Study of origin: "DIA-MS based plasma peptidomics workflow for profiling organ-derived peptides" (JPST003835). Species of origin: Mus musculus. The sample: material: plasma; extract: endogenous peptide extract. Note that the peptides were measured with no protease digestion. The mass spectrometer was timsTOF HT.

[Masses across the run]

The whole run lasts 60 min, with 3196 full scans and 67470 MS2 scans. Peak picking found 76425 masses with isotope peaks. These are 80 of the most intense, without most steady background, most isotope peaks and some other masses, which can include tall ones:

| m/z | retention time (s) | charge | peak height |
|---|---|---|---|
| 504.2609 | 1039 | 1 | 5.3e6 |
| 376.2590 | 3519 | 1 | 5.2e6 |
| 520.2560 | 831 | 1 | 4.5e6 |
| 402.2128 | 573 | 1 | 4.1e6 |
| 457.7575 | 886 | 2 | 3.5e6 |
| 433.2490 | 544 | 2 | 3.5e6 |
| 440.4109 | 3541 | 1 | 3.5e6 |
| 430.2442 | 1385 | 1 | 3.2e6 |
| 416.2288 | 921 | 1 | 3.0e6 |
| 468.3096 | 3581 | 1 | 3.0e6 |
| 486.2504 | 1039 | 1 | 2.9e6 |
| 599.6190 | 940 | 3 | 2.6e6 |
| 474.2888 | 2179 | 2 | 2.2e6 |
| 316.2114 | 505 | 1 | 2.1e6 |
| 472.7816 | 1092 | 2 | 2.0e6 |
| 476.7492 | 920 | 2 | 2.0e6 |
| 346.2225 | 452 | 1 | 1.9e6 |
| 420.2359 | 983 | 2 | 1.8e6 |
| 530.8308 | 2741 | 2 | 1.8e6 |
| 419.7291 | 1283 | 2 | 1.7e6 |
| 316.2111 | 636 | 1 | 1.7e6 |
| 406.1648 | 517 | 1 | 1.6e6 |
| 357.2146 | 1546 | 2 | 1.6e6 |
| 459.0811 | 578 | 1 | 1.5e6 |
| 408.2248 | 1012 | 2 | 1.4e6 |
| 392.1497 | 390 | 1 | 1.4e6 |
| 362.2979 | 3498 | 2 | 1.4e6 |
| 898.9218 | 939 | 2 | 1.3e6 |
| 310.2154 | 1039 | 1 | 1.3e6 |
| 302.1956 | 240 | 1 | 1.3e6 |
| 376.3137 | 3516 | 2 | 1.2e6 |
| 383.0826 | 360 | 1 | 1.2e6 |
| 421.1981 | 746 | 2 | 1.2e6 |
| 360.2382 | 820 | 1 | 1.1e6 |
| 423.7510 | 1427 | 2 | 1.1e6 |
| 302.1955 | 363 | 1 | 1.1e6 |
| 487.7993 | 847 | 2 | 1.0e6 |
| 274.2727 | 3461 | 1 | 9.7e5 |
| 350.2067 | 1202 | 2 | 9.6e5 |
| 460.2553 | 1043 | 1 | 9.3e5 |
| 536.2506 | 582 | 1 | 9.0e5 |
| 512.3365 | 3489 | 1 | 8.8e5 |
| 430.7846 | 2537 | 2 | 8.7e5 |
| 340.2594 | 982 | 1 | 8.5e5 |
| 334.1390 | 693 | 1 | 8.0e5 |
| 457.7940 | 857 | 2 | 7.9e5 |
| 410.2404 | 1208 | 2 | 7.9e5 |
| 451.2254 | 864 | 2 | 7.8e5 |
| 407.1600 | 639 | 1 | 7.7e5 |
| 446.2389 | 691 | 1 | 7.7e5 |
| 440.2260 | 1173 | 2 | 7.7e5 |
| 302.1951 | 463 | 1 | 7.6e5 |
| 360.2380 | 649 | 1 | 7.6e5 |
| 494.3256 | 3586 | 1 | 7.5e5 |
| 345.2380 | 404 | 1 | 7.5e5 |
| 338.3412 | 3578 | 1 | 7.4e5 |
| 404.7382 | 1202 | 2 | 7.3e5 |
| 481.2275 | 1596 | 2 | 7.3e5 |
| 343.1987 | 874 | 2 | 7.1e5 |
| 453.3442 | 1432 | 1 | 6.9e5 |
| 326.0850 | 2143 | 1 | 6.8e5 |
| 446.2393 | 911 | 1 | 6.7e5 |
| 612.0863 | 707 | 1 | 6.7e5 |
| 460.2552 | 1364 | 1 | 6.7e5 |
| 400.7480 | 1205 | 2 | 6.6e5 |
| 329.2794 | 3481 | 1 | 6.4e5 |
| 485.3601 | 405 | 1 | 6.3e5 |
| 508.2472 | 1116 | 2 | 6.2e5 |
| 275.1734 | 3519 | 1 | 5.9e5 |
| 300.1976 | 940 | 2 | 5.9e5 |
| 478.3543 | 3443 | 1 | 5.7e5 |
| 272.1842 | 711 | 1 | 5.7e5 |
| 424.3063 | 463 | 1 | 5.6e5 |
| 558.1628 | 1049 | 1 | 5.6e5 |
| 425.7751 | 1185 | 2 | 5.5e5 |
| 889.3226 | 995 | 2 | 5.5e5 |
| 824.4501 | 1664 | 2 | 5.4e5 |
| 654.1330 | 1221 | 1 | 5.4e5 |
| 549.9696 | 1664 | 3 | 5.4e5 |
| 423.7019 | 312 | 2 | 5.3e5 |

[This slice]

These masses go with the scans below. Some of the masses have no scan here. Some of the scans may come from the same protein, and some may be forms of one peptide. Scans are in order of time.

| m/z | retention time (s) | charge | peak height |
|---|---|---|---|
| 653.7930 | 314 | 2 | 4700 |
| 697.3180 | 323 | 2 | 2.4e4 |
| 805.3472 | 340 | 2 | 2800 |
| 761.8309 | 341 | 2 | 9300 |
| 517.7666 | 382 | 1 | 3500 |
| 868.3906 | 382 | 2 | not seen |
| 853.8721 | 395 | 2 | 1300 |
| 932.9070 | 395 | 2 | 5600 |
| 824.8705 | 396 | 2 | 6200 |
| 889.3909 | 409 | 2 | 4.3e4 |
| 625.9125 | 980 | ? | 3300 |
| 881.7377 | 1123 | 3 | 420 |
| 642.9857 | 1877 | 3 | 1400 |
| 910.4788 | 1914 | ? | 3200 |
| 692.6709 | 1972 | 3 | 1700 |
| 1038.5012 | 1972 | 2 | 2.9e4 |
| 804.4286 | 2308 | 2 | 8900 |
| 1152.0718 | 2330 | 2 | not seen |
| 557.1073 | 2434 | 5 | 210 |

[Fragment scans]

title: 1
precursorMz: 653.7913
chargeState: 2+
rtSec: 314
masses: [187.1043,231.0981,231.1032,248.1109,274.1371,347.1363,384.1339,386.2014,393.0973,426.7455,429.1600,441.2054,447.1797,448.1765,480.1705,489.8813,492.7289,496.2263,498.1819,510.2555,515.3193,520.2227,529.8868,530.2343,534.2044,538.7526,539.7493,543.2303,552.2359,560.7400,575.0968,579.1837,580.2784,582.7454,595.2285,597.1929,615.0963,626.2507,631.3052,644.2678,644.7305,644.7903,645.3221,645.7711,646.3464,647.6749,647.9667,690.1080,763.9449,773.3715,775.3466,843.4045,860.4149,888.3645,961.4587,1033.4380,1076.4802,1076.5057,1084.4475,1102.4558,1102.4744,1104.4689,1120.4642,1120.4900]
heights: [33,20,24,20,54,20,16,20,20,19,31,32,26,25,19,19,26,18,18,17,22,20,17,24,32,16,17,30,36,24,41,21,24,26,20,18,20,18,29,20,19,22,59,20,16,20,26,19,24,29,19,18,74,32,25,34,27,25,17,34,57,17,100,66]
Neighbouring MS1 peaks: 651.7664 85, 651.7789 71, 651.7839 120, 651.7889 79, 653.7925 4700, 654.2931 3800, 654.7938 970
What it could be:
1. ETDTSQKDQSPA (confidence 98%)
Protein: Alpha-1-antitrypsin 1-4 (Serpina1d, Q00897) (or a close relative)
Fragment assignments: 187.1043 y2 | 231.0981 b2 | 274.1371 y3 | 429.1600 b4-H2O | 447.1797 b4 | 530.2343 y10-NH3^2+ | 534.2044 b5 | 538.7526 y10^2+ | 552.2359 b10-NH3^2+ | 560.7400 b10^2+ | 644.7903 parent-H2O^2+ | 645.3221 y6 | 773.3715 y7 | 860.4149 y8 | 888.3645 b8-NH3 | 961.4587 y9 | 1033.4380 b9 | 1076.4802 y10 | 1102.4558 b10-H2O | 1120.4642 b10

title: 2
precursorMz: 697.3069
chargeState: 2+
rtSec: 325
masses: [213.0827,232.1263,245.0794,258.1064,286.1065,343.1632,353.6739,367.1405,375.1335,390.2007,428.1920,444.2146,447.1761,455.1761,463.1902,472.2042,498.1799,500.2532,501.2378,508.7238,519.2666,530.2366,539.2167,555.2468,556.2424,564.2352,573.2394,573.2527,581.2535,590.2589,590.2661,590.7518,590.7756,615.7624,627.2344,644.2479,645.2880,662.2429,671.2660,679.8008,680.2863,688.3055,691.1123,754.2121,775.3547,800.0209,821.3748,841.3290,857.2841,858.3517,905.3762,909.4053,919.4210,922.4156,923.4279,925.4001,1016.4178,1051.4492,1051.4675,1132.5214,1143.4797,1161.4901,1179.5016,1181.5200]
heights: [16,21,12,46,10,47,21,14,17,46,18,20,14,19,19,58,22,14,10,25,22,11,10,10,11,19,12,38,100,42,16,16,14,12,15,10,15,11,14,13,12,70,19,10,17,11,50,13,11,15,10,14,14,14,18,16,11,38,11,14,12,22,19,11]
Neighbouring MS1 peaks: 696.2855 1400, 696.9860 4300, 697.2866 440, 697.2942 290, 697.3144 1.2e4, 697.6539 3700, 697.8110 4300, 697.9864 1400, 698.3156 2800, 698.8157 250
What it could be:
1. DVQETDTSQKDQ (confidence 99%)
Protein: Alpha-1-antitrypsin 1-4 (Serpina1d, Q00897) (or a close relative)
Fragment assignments: 245.0794 y2-NH3 | 343.1632 b3 | 353.6739 y6^2+ | 390.2007 y3 | 444.2146 a4 | 447.1761 int(ETDT) | 455.1761 b4-NH3 | 472.2042 b4 | 500.2532 y4-H2O | 501.2378 y4-NH3 | 555.2468 b5-H2O | 573.2527 b5 | 581.2535 y10-H2O^2+ | 590.2589 y10^2+ | 615.7624 b11-NH3^2+ | 688.3055 parent-H2O^2+ | 821.3748 y7 | 858.3517 b8-H2O | 905.3762 y8-NH3 | 922.4156 y8 | 1051.4492 y9 | 1132.5214 b10 | 1161.4901 y10-H2O | 1179.5016 y10

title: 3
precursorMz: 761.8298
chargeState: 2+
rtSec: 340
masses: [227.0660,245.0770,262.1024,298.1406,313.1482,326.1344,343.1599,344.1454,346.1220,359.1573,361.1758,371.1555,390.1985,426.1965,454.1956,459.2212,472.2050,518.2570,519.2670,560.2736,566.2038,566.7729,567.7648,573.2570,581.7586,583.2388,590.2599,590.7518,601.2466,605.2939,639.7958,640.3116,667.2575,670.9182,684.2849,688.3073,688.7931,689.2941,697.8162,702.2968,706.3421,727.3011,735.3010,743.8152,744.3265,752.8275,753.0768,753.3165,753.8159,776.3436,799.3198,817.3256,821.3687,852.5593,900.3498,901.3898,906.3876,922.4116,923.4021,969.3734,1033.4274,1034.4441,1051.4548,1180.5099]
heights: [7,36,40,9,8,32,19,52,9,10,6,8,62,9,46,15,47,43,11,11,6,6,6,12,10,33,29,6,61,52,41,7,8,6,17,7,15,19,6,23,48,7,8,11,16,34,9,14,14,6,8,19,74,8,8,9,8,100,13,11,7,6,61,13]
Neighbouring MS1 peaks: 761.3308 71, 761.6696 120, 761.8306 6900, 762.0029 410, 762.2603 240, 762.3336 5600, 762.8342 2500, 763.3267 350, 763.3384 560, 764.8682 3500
Against scan 2, this peptide measures about 129.05 Da heavier. The peaks in common include that scan's y3, y7, y8, y9 and y10^2+. Moved by the same mass: that scan's b3 to 472.2050 (b4 here), b4 to 601.2466 (b5 here), b5 to 702.2968 (b6 here).
What it could be:
1. EDVQETDTSQKDQ (confidence 99%)
Protein: Alpha-1-antitrypsin 1-4 (Serpina1d, Q00897) (or a close relative)
Fragment assignments: 227.0660 b2-H2O | 245.0770 b2 | 262.1024 y2 | 326.1344 b3-H2O | 343.1599 int(DVQ) | 344.1454 b3 | 346.1220 int(ETD) | 359.1573 int(QET) | 390.1985 y3 | 454.1956 b4-H2O | 459.2212 int(SQKD) | 472.2050 b4 | 518.2570 y4 | 583.2388 b5-H2O | 590.2599 y10^2+ | 601.2466 b5 | 605.2939 y5 | 639.7958 y11^2+ | 684.2849 b6-H2O | 688.3073 y12-H2O^2+ | 688.7931 b12^2+ | 689.2941 b12^2+ isotope | 702.2968 b6 | 706.3421 y6 | 752.8275 parent-H2O^2+ | 753.3165 parent-NH3^2+ | 753.8159 parent-NH3^2+ isotope | 799.3198 b7-H2O | 817.3256 b7 | 821.3687 y7 | 900.3498 b8-H2O | 922.4116 y8 | 1051.4548 y9

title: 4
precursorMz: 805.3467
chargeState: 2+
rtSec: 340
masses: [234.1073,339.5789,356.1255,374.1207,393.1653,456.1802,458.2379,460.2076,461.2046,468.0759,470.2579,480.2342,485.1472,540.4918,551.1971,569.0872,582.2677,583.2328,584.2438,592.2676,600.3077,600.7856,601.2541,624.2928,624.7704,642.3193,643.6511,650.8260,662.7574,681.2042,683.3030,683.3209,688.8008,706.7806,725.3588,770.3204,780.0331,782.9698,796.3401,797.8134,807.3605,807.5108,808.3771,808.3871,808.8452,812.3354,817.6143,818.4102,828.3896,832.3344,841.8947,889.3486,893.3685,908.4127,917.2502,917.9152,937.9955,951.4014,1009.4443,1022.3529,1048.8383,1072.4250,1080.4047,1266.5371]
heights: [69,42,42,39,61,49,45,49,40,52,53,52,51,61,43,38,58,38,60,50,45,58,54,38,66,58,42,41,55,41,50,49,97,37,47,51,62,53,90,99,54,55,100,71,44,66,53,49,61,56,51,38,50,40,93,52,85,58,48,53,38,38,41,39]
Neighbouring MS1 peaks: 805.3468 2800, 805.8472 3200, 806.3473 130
Relative to scan 3, this peptide measures about 87.03 Da heavier. Shared peaks include that scan's b5 and b12^2+. Moved by the same mass, divided by the ion's charge: scan 3's y7 to 908.4127 (y8 here), y8 to 1009.4443 (y9 here), y11^2+ to 683.3030 (y12^2+ here).
What it could be:
1. EDVQETDTSQKDQS (confidence 90%)
Protein: Alpha-1-antitrypsin 1-4 (Serpina1d, Q00897) (or a close relative)
Fragment assignments: 234.1073 y2 | 460.2076 y4-NH3 | 583.2328 b5-H2O | 601.2541 b5 | 624.7704 y11-H2O^2+ | 683.3030 y12^2+ | 688.8008 b12^2+ | 796.3401 parent-H2O^2+ | 908.4127 y8 | 1009.4443 y9 | 1266.5371 y11

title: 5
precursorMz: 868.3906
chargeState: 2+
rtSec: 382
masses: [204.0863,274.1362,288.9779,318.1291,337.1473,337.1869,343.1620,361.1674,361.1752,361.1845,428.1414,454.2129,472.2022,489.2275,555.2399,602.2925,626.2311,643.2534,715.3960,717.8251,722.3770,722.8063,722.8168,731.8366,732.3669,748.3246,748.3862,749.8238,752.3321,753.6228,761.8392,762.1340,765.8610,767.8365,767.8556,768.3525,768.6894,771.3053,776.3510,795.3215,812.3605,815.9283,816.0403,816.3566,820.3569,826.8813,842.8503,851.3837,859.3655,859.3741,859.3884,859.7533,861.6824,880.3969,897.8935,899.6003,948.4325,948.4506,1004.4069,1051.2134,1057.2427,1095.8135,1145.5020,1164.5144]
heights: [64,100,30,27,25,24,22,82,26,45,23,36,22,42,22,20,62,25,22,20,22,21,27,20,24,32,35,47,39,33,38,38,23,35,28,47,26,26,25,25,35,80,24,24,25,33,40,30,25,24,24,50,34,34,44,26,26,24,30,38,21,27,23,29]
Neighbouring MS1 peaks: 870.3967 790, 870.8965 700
Compared with scan 2, the neutral mass is about 342.17 Da heavier. Recurring here: scan 2's b3 and b4. Moved by the same mass: scan 2's y3 to 732.3669 (y7 here).
What it could be:
1. DVQETDTSQKDQSPAS (confidence 90%)
Protein: Alpha-1-antitrypsin 1-4 (Serpina1d, Q00897) (or a close relative)
Fragment assignments: 274.1362 y3 | 318.1291 int(TDT) | 343.1620 b3 | 361.1752 y4 | 472.2022 b4 | 489.2275 y5 | 555.2399 b5-H2O | 722.8168 b13-H2O^2+ | 732.3669 y7 | 752.3321 y14-H2O^2+ | 771.3053 b7-H2O | 859.3741 parent-H2O^2+ | 1004.4069 b9 | 1145.5020 y11-H2O

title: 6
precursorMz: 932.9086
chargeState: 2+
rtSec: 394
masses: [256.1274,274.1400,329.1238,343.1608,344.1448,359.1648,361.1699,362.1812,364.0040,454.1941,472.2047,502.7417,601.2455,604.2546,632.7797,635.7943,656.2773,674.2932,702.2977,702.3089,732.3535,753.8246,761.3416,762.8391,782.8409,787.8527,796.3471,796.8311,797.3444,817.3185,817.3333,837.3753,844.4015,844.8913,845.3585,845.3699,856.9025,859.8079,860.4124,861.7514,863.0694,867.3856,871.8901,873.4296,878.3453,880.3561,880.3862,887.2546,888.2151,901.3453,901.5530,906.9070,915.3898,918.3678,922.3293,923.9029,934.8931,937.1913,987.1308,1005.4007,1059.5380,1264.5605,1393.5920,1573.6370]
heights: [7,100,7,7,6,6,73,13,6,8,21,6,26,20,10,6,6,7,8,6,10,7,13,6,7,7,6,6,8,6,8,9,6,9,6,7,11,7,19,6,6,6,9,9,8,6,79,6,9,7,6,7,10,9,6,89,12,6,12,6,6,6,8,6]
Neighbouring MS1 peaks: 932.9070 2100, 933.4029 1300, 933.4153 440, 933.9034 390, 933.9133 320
Compared with scan 5, this peptide measures about 129.04 Da heavier. Shared peaks include scan 5's y3, y4 and y7. Moved by the same mass: that scan's b3 to 472.2047 (b4 here), b4 to 601.2455 (b5 here).
What it could be:
1. EDVQETDTSQKDQSPAS (confidence 99%)
Protein: Alpha-1-antitrypsin 1-4 (Serpina1d, Q00897) (or a close relative)
Fragment assignments: 256.1274 y3-H2O | 274.1400 y3 | 343.1608 y4-H2O | 344.1448 b3 | 361.1699 y4 | 454.1941 b4-H2O | 472.2047 b4 | 601.2455 b5 | 604.2546 y6 | 632.7797 y12^2+ | 702.2977 b6 | 732.3535 y7 | 761.3416 y14^2+ | 796.3471 b14^2+ | 817.3185 b7 | 860.4124 y8 | 880.3862 b16^2+ | 901.3453 b8-NH3 | 918.3678 b8 | 923.9029 parent-H2O^2+ | 1005.4007 b9 | 1264.5605 y12 | 1393.5920 y13 | 1573.6370 b14-H2O

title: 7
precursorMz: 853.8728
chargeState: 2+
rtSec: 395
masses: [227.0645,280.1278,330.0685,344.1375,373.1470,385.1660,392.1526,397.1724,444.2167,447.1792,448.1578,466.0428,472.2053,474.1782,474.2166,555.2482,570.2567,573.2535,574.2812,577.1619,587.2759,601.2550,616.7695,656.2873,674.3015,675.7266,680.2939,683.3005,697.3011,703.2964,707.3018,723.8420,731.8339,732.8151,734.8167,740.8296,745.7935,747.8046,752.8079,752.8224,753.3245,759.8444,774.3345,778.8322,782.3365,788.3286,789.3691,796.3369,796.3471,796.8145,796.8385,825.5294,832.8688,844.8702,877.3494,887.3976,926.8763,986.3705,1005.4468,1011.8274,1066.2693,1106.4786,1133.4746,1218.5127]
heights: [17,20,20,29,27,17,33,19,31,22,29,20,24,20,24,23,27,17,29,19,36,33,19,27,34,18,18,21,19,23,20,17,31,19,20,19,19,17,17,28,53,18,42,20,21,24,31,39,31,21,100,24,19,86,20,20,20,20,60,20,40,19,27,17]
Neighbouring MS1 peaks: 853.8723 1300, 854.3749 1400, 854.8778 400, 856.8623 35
Relative to scan 4, the neutral mass is about 97.05 Da heavier. Shifted by that mass, divided by the ion's charge: that scan's y8 to 1005.4468 (y9 here), y9 to 1106.4786 (y10 here), y12^2+ to 731.8339 (y13^2+ here).
What it could be:
1. EDVQETDTSQKDQSP (confidence 99%)
Protein: Alpha-1-antitrypsin 1-4 (Serpina1d, Q00897) (or a close relative)
Fragment assignments: 227.0645 b2-H2O | 472.2053 b4 | 474.1782 int(QETD) | 574.2812 y5 | 731.8339 y13^2+ | 752.8224 b13^2+ | 789.3691 y7 | 796.3369 b14^2+ | 844.8702 parent-H2O^2+ | 1005.4468 y9 | 1106.4786 y10 | 1218.5127 y11-NH3

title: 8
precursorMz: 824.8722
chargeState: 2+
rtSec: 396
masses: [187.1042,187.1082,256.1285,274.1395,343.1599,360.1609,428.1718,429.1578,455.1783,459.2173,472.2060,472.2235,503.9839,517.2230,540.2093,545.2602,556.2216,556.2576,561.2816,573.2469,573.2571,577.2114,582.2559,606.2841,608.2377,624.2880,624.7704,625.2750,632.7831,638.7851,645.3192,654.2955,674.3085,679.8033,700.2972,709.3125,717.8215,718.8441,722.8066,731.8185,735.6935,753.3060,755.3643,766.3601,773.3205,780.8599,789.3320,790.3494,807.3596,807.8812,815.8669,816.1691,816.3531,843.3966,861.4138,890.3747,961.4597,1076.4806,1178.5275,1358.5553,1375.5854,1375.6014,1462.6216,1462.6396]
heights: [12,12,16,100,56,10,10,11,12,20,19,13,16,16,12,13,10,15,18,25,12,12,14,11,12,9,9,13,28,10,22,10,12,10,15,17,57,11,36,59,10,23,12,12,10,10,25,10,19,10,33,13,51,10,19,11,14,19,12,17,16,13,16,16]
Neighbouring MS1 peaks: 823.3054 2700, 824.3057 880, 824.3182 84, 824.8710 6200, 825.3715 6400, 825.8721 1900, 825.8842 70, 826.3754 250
Against scan 5, the neutral mass is about 87.04 Da lighter. Recurring here: scan 5's b3 and b4. Shifted by that mass: scan 5's y4 to 274.1395 (y3 here), y7 to 645.3192 (y6 here).
What it could be:
1. DVQETDTSQKDQSPA (confidence 99%)
Protein: Alpha-1-antitrypsin 1-4 (Serpina1d, Q00897) (or a close relative)
Fragment assignments: 187.1082 y2 | 256.1285 y3-H2O | 274.1395 y3 | 343.1599 b3 | 455.1783 b4-NH3 | 459.2173 int(SQKD) | 472.2060 b4 | 472.2235 y9-H2O^2+ | 517.2230 y5 | 545.2602 a5 | 556.2216 b5-NH3 | 573.2469 b5 | 645.3192 y6 | 709.3125 y13-NH3^2+ | 717.8215 y13^2+ | 722.8066 b13-H2O^2+ | 731.8185 b13^2+ | 755.3643 y7-H2O | 789.3320 b7 | 815.8669 parent-H2O^2+ | 816.3531 parent-NH3^2+ | 843.3966 y8-NH3 | 961.4597 y9 | 1076.4806 y10 | 1358.5553 b12-NH3 | 1375.6014 b12 | 1462.6216 b13

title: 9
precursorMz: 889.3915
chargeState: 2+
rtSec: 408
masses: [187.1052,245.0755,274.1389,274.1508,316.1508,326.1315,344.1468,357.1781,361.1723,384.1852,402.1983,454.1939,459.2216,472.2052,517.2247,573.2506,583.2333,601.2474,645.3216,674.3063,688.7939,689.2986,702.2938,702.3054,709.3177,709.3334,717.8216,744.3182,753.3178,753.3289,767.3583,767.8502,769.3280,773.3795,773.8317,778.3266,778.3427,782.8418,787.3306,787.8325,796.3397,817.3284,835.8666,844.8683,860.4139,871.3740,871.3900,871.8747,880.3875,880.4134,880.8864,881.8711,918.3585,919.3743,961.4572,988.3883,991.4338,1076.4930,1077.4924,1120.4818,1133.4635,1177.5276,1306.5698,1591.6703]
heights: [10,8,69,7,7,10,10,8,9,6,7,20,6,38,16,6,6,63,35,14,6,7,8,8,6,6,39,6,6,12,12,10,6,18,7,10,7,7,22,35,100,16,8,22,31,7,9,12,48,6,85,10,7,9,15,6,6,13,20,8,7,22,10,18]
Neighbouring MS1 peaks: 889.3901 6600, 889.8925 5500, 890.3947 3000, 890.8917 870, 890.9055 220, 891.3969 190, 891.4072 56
Against scan 7, the neutral mass is about 71.04 Da heavier. Recurring here: that scan's b4 and b14^2+. Shifted by that mass, divided by the ion's charge: that scan's y5 to 645.3216 (y6 here), y7 to 860.4139 (y8 here), y9 to 1076.4930 (y10 here), y10 to 1177.5276 (y11 here), y13^2+ to 767.3583 (y14^2+ here).
What it could be:
1. EDVQETDTSQKDQSPA (confidence 99%)
Protein: Alpha-1-antitrypsin 1-4 (Serpina1d, Q00897) (or a close relative)
Fragment assignments: 187.1052 y2 | 245.0755 b2 | 274.1389 y3 | 316.1508 a3 | 326.1315 b3-H2O | 344.1468 b3 | 357.1781 int(VQE) | 384.1852 y4-H2O | 402.1983 y4 | 454.1939 b4-H2O | 459.2216 int(SQKD) | 472.2052 b4 | 517.2247 y5 | 573.2506 a5 | 583.2333 b5-H2O | 601.2474 b5 | 645.3216 y6 | 688.7939 b12^2+ | 689.2986 b12^2+ isotope | 702.2938 b6 | 709.3177 y13-NH3^2+ | 717.8216 y13^2+ | 744.3182 b13-NH3^2+ | 767.3583 y14^2+ | 773.3795 y7 | 787.3306 b14-H2O^2+ | 787.8325 b14-NH3^2+ | 796.3397 b14^2+ | 817.3284 b7 | 835.8666 b15-H2O^2+ | 844.8683 b15^2+ | 860.4139 y8 | 880.3875 parent-H2O^2+ | 880.8864 parent-NH3^2+ | 918.3585 b8 | 961.4572 y9 | 988.3883 b9-NH3 | 1076.4930 y10 | 1133.4635 b10 | 1177.5276 y11 | 1306.5698 y12 | 1591.6703 b14

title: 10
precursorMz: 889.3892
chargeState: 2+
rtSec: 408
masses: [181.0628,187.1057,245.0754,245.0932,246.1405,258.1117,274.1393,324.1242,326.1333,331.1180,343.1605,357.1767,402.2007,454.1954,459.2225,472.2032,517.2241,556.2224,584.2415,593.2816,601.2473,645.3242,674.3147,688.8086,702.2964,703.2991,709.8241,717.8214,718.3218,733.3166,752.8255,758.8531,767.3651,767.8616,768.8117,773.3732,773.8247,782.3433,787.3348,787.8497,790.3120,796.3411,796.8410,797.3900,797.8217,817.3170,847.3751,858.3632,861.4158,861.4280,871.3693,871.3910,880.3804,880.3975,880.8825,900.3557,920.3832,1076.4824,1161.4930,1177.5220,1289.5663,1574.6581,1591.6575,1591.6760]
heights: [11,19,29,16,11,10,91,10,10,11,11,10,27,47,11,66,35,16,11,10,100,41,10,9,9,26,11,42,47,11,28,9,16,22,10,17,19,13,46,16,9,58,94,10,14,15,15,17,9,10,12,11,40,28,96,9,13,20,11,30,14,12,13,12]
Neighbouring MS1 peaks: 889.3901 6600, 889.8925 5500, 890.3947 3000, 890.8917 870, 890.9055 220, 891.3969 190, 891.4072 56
Same precursor as scan 9 and at about the same time. Shared peaks include scan 9's y4, y5, y6, y7, y10, y11, y13^2+ and y14^2+.
What it could be:
1. EDVQETDTSQKDQSPA (confidence 99%)
Protein: Alpha-1-antitrypsin 1-4 (Serpina1d, Q00897) (or a close relative)
Fragment assignments: 187.1057 y2 | 245.0754 b2 | 274.1393 y3 | 326.1333 b3-H2O | 343.1605 int(DVQ) | 357.1767 int(VQE) | 402.2007 y4 | 454.1954 b4-H2O | 459.2225 int(SQKD) | 472.2032 b4 | 517.2241 y5 | 601.2473 b5 | 645.3242 y6 | 702.2964 b6 | 717.8214 y13^2+ | 718.3218 y13^2+ isotope | 752.8255 b13^2+ | 758.8531 y14-NH3^2+ | 767.3651 y14^2+ | 767.8616 y14^2+ isotope | 773.3732 y7 | 787.3348 b14-H2O^2+ | 796.3411 b14^2+ | 796.8410 b14^2+ isotope | 817.3170 b7 | 880.3804 parent-H2O^2+ | 880.8825 parent-NH3^2+ | 900.3557 b8-H2O | 1076.4824 y10 | 1177.5220 y11 | 1289.5663 y12-NH3 | 1574.6581 b14-NH3 | 1591.6760 b14

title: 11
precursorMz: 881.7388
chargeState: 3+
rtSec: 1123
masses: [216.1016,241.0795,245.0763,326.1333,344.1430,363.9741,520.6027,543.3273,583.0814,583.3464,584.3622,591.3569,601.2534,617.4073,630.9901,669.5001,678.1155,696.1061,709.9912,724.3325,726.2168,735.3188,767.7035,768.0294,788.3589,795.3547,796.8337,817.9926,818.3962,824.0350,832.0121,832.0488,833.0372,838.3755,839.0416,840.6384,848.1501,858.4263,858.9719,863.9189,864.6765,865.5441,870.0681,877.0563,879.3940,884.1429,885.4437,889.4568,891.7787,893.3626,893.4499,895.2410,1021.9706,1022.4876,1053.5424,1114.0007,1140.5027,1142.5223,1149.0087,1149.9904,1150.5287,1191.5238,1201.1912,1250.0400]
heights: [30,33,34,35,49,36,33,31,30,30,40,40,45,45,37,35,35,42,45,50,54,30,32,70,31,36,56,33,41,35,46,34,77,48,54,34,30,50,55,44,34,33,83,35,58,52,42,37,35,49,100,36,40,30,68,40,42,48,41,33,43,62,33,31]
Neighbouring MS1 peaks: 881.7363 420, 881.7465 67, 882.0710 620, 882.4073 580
Compared with scan 6, this peptide measures about 778.39 Da heavier. Shared peaks include that scan's b3. Shifted by that mass, divided by the ion's charge: scan 6's y12^2+ to 1021.9706 (y19^2+ here), y14^2+ to 1150.5287 (y21^2+ here).
What it could be:
1. EDVQETDTSQKDQSPASHEIATNL (confidence 60%)
Protein: Alpha-1-antitrypsin 1-4 (Serpina1d, Q00897) (or a close relative), if the peptide is right
Fragment assignments: 245.0763 b2 | 326.1333 b3-H2O | 344.1430 b3 | 1021.9706 y19^2+ | 1140.5027 b21-NH3^2+ | 1149.0087 b21^2+ | 1150.5287 y21^2+

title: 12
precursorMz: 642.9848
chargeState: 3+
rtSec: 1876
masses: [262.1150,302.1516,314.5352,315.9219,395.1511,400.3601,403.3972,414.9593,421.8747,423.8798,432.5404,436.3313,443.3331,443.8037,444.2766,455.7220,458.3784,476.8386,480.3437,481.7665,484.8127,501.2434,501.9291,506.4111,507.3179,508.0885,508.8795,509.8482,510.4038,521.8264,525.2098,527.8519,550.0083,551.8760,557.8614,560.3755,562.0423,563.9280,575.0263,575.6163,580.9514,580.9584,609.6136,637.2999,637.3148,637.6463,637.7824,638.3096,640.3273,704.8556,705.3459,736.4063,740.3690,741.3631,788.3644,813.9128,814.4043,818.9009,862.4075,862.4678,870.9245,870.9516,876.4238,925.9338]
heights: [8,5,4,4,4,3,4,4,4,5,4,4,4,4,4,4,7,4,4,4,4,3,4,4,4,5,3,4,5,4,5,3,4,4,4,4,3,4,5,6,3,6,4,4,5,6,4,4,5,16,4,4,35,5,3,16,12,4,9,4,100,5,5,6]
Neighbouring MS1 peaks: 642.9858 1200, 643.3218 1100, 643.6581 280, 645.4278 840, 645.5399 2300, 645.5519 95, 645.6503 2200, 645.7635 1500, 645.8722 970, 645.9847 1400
What it could be:
1. SVNFAESEEAKKVINDF (confidence 90%)
Protein: Alpha-1-antitrypsin 1-4 (Serpina1d, Q00897) (or a close relative)
Fragment assignments: 395.1511 y3 | 501.2434 b5-H2O | 580.9514 y15^3+ | 637.3148 parent-NH3^3+ | 637.6463 parent-NH3^3+ isotope | 640.3273 y11^2+ | 704.8556 y12^2+ | 740.3690 y13^2+ | 813.9128 y14^2+ | 862.4075 y15-NH3^2+ | 870.9245 y15^2+

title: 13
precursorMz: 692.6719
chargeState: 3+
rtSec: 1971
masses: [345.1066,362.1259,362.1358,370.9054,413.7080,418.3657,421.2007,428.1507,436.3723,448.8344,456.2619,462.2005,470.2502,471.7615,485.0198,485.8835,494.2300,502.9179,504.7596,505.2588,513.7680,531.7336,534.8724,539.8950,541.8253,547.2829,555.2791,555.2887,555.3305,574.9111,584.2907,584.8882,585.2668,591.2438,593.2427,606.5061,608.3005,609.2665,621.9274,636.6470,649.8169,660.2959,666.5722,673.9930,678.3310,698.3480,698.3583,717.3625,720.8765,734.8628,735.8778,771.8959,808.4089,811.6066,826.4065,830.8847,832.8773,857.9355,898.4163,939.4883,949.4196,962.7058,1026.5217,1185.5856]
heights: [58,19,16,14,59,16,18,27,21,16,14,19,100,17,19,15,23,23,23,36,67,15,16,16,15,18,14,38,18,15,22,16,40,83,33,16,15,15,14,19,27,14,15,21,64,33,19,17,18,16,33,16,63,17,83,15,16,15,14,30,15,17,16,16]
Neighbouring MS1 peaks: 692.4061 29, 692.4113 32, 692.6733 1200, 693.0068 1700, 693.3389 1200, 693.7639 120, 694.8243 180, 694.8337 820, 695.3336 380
What it could be:
1. RPDSELQLSTGNGLFVNND (confidence 99%)
Protein: Alpha-1-antitrypsin 1-4 (Serpina1d, Q00897) (or a close relative)
Fragment assignments: 345.1066 y3-NH3 | 362.1259 y3 | 413.7080 b7^2+ | 470.2502 b8^2+ | 504.7596 b9-H2O^2+ | 505.2588 b9-NH3^2+ | 513.7680 b9^2+ | 555.2791 b10-H2O^2+ | 584.2907 b11-NH3^2+ | 585.2668 b5 | 591.2438 y5-NH3 | 649.8169 b12^2+ | 678.3310 b13^2+ | 698.3480 b6 | 734.8628 b14^2+ | 808.4089 b15^2+ | 826.4065 b7 | 857.9355 b16^2+ | 939.4883 b8 | 949.4196 y9 | 1026.5217 b9

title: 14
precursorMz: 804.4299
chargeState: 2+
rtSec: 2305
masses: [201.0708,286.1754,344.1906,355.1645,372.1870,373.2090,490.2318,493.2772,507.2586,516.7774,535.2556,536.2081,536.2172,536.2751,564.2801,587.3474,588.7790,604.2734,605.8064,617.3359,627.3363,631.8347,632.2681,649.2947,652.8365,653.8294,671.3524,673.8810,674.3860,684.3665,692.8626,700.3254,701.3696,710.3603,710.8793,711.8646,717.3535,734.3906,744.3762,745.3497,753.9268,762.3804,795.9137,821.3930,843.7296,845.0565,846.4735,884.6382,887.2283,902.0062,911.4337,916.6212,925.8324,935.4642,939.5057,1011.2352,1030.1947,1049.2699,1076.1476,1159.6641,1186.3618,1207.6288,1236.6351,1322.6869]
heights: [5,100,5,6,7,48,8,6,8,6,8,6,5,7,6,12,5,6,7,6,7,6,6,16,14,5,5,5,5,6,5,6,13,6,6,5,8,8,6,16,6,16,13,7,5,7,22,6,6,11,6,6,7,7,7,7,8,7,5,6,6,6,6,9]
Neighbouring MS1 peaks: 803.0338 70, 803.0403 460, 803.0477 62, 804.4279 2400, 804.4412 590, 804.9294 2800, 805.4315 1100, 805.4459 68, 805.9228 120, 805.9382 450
What it could be:
1. ISGNYNLKTLMSPLG (confidence 99%)
Protein: Alpha-1-antitrypsin 1-4 (Serpina1d, Q00897)
Fragment assignments: 286.1754 y3 | 344.1906 a4 | 355.1645 b4-NH3 | 372.1870 b4 | 373.2090 y4 | 507.2586 a5 | 535.2556 b5 | 617.3359 y6 | 632.2681 b6-NH3 | 649.2947 b6 | 652.8365 b12-H2O^2+ | 701.3696 b13-H2O^2+ | 710.3603 b13^2+ | 744.3762 b7-H2O | 745.3497 b7-NH3 | 762.3804 b7 | 795.9137 parent-NH3^2+ | 846.4735 y8 | 1322.6869 b12

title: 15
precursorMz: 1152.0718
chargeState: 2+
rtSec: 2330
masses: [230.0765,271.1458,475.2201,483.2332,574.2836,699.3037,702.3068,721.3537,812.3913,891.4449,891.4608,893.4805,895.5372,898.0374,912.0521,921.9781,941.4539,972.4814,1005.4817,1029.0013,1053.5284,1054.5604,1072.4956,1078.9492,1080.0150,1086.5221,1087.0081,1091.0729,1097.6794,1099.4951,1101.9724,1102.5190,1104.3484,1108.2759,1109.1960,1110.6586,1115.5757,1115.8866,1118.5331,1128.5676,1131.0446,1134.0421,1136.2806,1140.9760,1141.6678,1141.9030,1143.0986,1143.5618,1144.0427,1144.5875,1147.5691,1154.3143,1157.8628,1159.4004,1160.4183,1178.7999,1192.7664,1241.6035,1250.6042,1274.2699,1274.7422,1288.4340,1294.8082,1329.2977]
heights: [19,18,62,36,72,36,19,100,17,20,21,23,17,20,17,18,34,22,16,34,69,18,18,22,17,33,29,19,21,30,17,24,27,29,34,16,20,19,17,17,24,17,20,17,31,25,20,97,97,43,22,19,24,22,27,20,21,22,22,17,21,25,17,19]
What it could be:
1. NRPDSELQLSTGNGLFVNNDL (confidence 99%)
Protein: Alpha-1-antitrypsin 1-4 (Serpina1d, Q00897) (or a close relative)
Fragment assignments: 475.2201 y4 | 483.2332 b4 | 574.2836 y5 | 699.3037 b6 | 721.3537 y6 | 812.3913 b7 | 891.4608 y8 | 1029.0013 b19^2+ | 1053.5284 b9 | 1086.5221 b20^2+ | 1143.5618 parent-NH3^2+ | 1241.6035 b11 | 1250.6042 y12

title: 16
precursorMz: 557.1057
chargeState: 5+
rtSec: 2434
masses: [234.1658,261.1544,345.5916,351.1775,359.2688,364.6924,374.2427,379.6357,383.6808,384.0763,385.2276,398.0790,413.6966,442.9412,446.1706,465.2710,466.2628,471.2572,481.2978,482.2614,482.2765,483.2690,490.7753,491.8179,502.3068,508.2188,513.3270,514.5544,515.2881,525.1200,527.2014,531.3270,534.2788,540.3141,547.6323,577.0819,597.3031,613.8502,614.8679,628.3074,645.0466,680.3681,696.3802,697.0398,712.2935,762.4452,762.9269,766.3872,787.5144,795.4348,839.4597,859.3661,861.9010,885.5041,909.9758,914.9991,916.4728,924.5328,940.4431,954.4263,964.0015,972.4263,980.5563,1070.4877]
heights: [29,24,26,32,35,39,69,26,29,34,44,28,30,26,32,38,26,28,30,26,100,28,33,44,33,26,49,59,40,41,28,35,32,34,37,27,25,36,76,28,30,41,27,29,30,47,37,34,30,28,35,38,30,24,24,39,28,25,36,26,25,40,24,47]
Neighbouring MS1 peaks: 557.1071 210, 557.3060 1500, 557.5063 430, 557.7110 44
What it could be:
1. LFIIFEEHTQSPIFVGKVVDPTHK (confidence 90%)
Protein: Alpha-1-antitrypsin 1-4 (Serpina1d, Q00897) (or a close relative)
Fragment assignments: 374.2427 b3 | 482.2614 y9-NH3^2+ | 482.2765 y4 | 490.7753 y9^2+ | 540.3141 y10^2+ | 597.3031 y5 | 613.8502 y11^2+ | 696.3802 y6 | 762.4452 y14^2+ | 795.4348 y7 | 980.5563 y9

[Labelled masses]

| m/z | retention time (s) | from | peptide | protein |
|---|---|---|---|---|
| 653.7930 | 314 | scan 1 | ETDTSQKDQSPA | Serpina1d (or a close relative) |
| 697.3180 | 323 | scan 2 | DVQETDTSQKDQ | Serpina1d (or a close relative) |
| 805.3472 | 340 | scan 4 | EDVQETDTSQKDQS | Serpina1d (or a close relative) |
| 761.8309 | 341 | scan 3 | EDVQETDTSQKDQ | Serpina1d (or a close relative) |
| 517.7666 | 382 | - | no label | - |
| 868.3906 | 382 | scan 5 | DVQETDTSQKDQSPAS | Serpina1d (or a close relative) |
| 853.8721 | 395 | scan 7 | EDVQETDTSQKDQSP | Serpina1d (or a close relative) |
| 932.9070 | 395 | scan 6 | EDVQETDTSQKDQSPAS | Serpina1d (or a close relative) |
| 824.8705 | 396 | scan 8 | DVQETDTSQKDQSPA | Serpina1d (or a close relative) |
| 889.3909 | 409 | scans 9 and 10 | EDVQETDTSQKDQSPA | Serpina1d (or a close relative) |
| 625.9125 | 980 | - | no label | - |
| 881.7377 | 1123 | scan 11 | EDVQETDTSQKDQSPASHEIATNL (uncertain) | Serpina1d (or a close relative), if the peptide is right |
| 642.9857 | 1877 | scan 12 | SVNFAESEEAKKVINDF | Serpina1d (or a close relative) |
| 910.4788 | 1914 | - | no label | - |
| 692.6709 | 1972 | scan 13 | RPDSELQLSTGNGLFVNND | Serpina1d (or a close relative) |
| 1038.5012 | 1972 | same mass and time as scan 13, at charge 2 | RPDSELQLSTGNGLFVNND | Serpina1d (or a close relative) |
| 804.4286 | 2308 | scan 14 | ISGNYNLKTLMSPLG | Serpina1d |
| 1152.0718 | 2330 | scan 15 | NRPDSELQLSTGNGLFVNNDL | Serpina1d (or a close relative) |
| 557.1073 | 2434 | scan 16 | LFIIFEEHTQSPIFVGKVVDPTHK | Serpina1d (or a close relative) |

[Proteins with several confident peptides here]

- Scans 1, 2, 3, 4, 5, 6, 7, 8, 9, 10, 12, 13, 14, 15 and 16: 14 peptides of Alpha-1-antitrypsin 1-4 (Serpina1d, Q00897). These scans cover residues 25-41, 122-142, 162-178, 311-325 and 390-413 of its 413 residues. 13 of the peptides could also come from a close relative. Scan 11 may belong here too.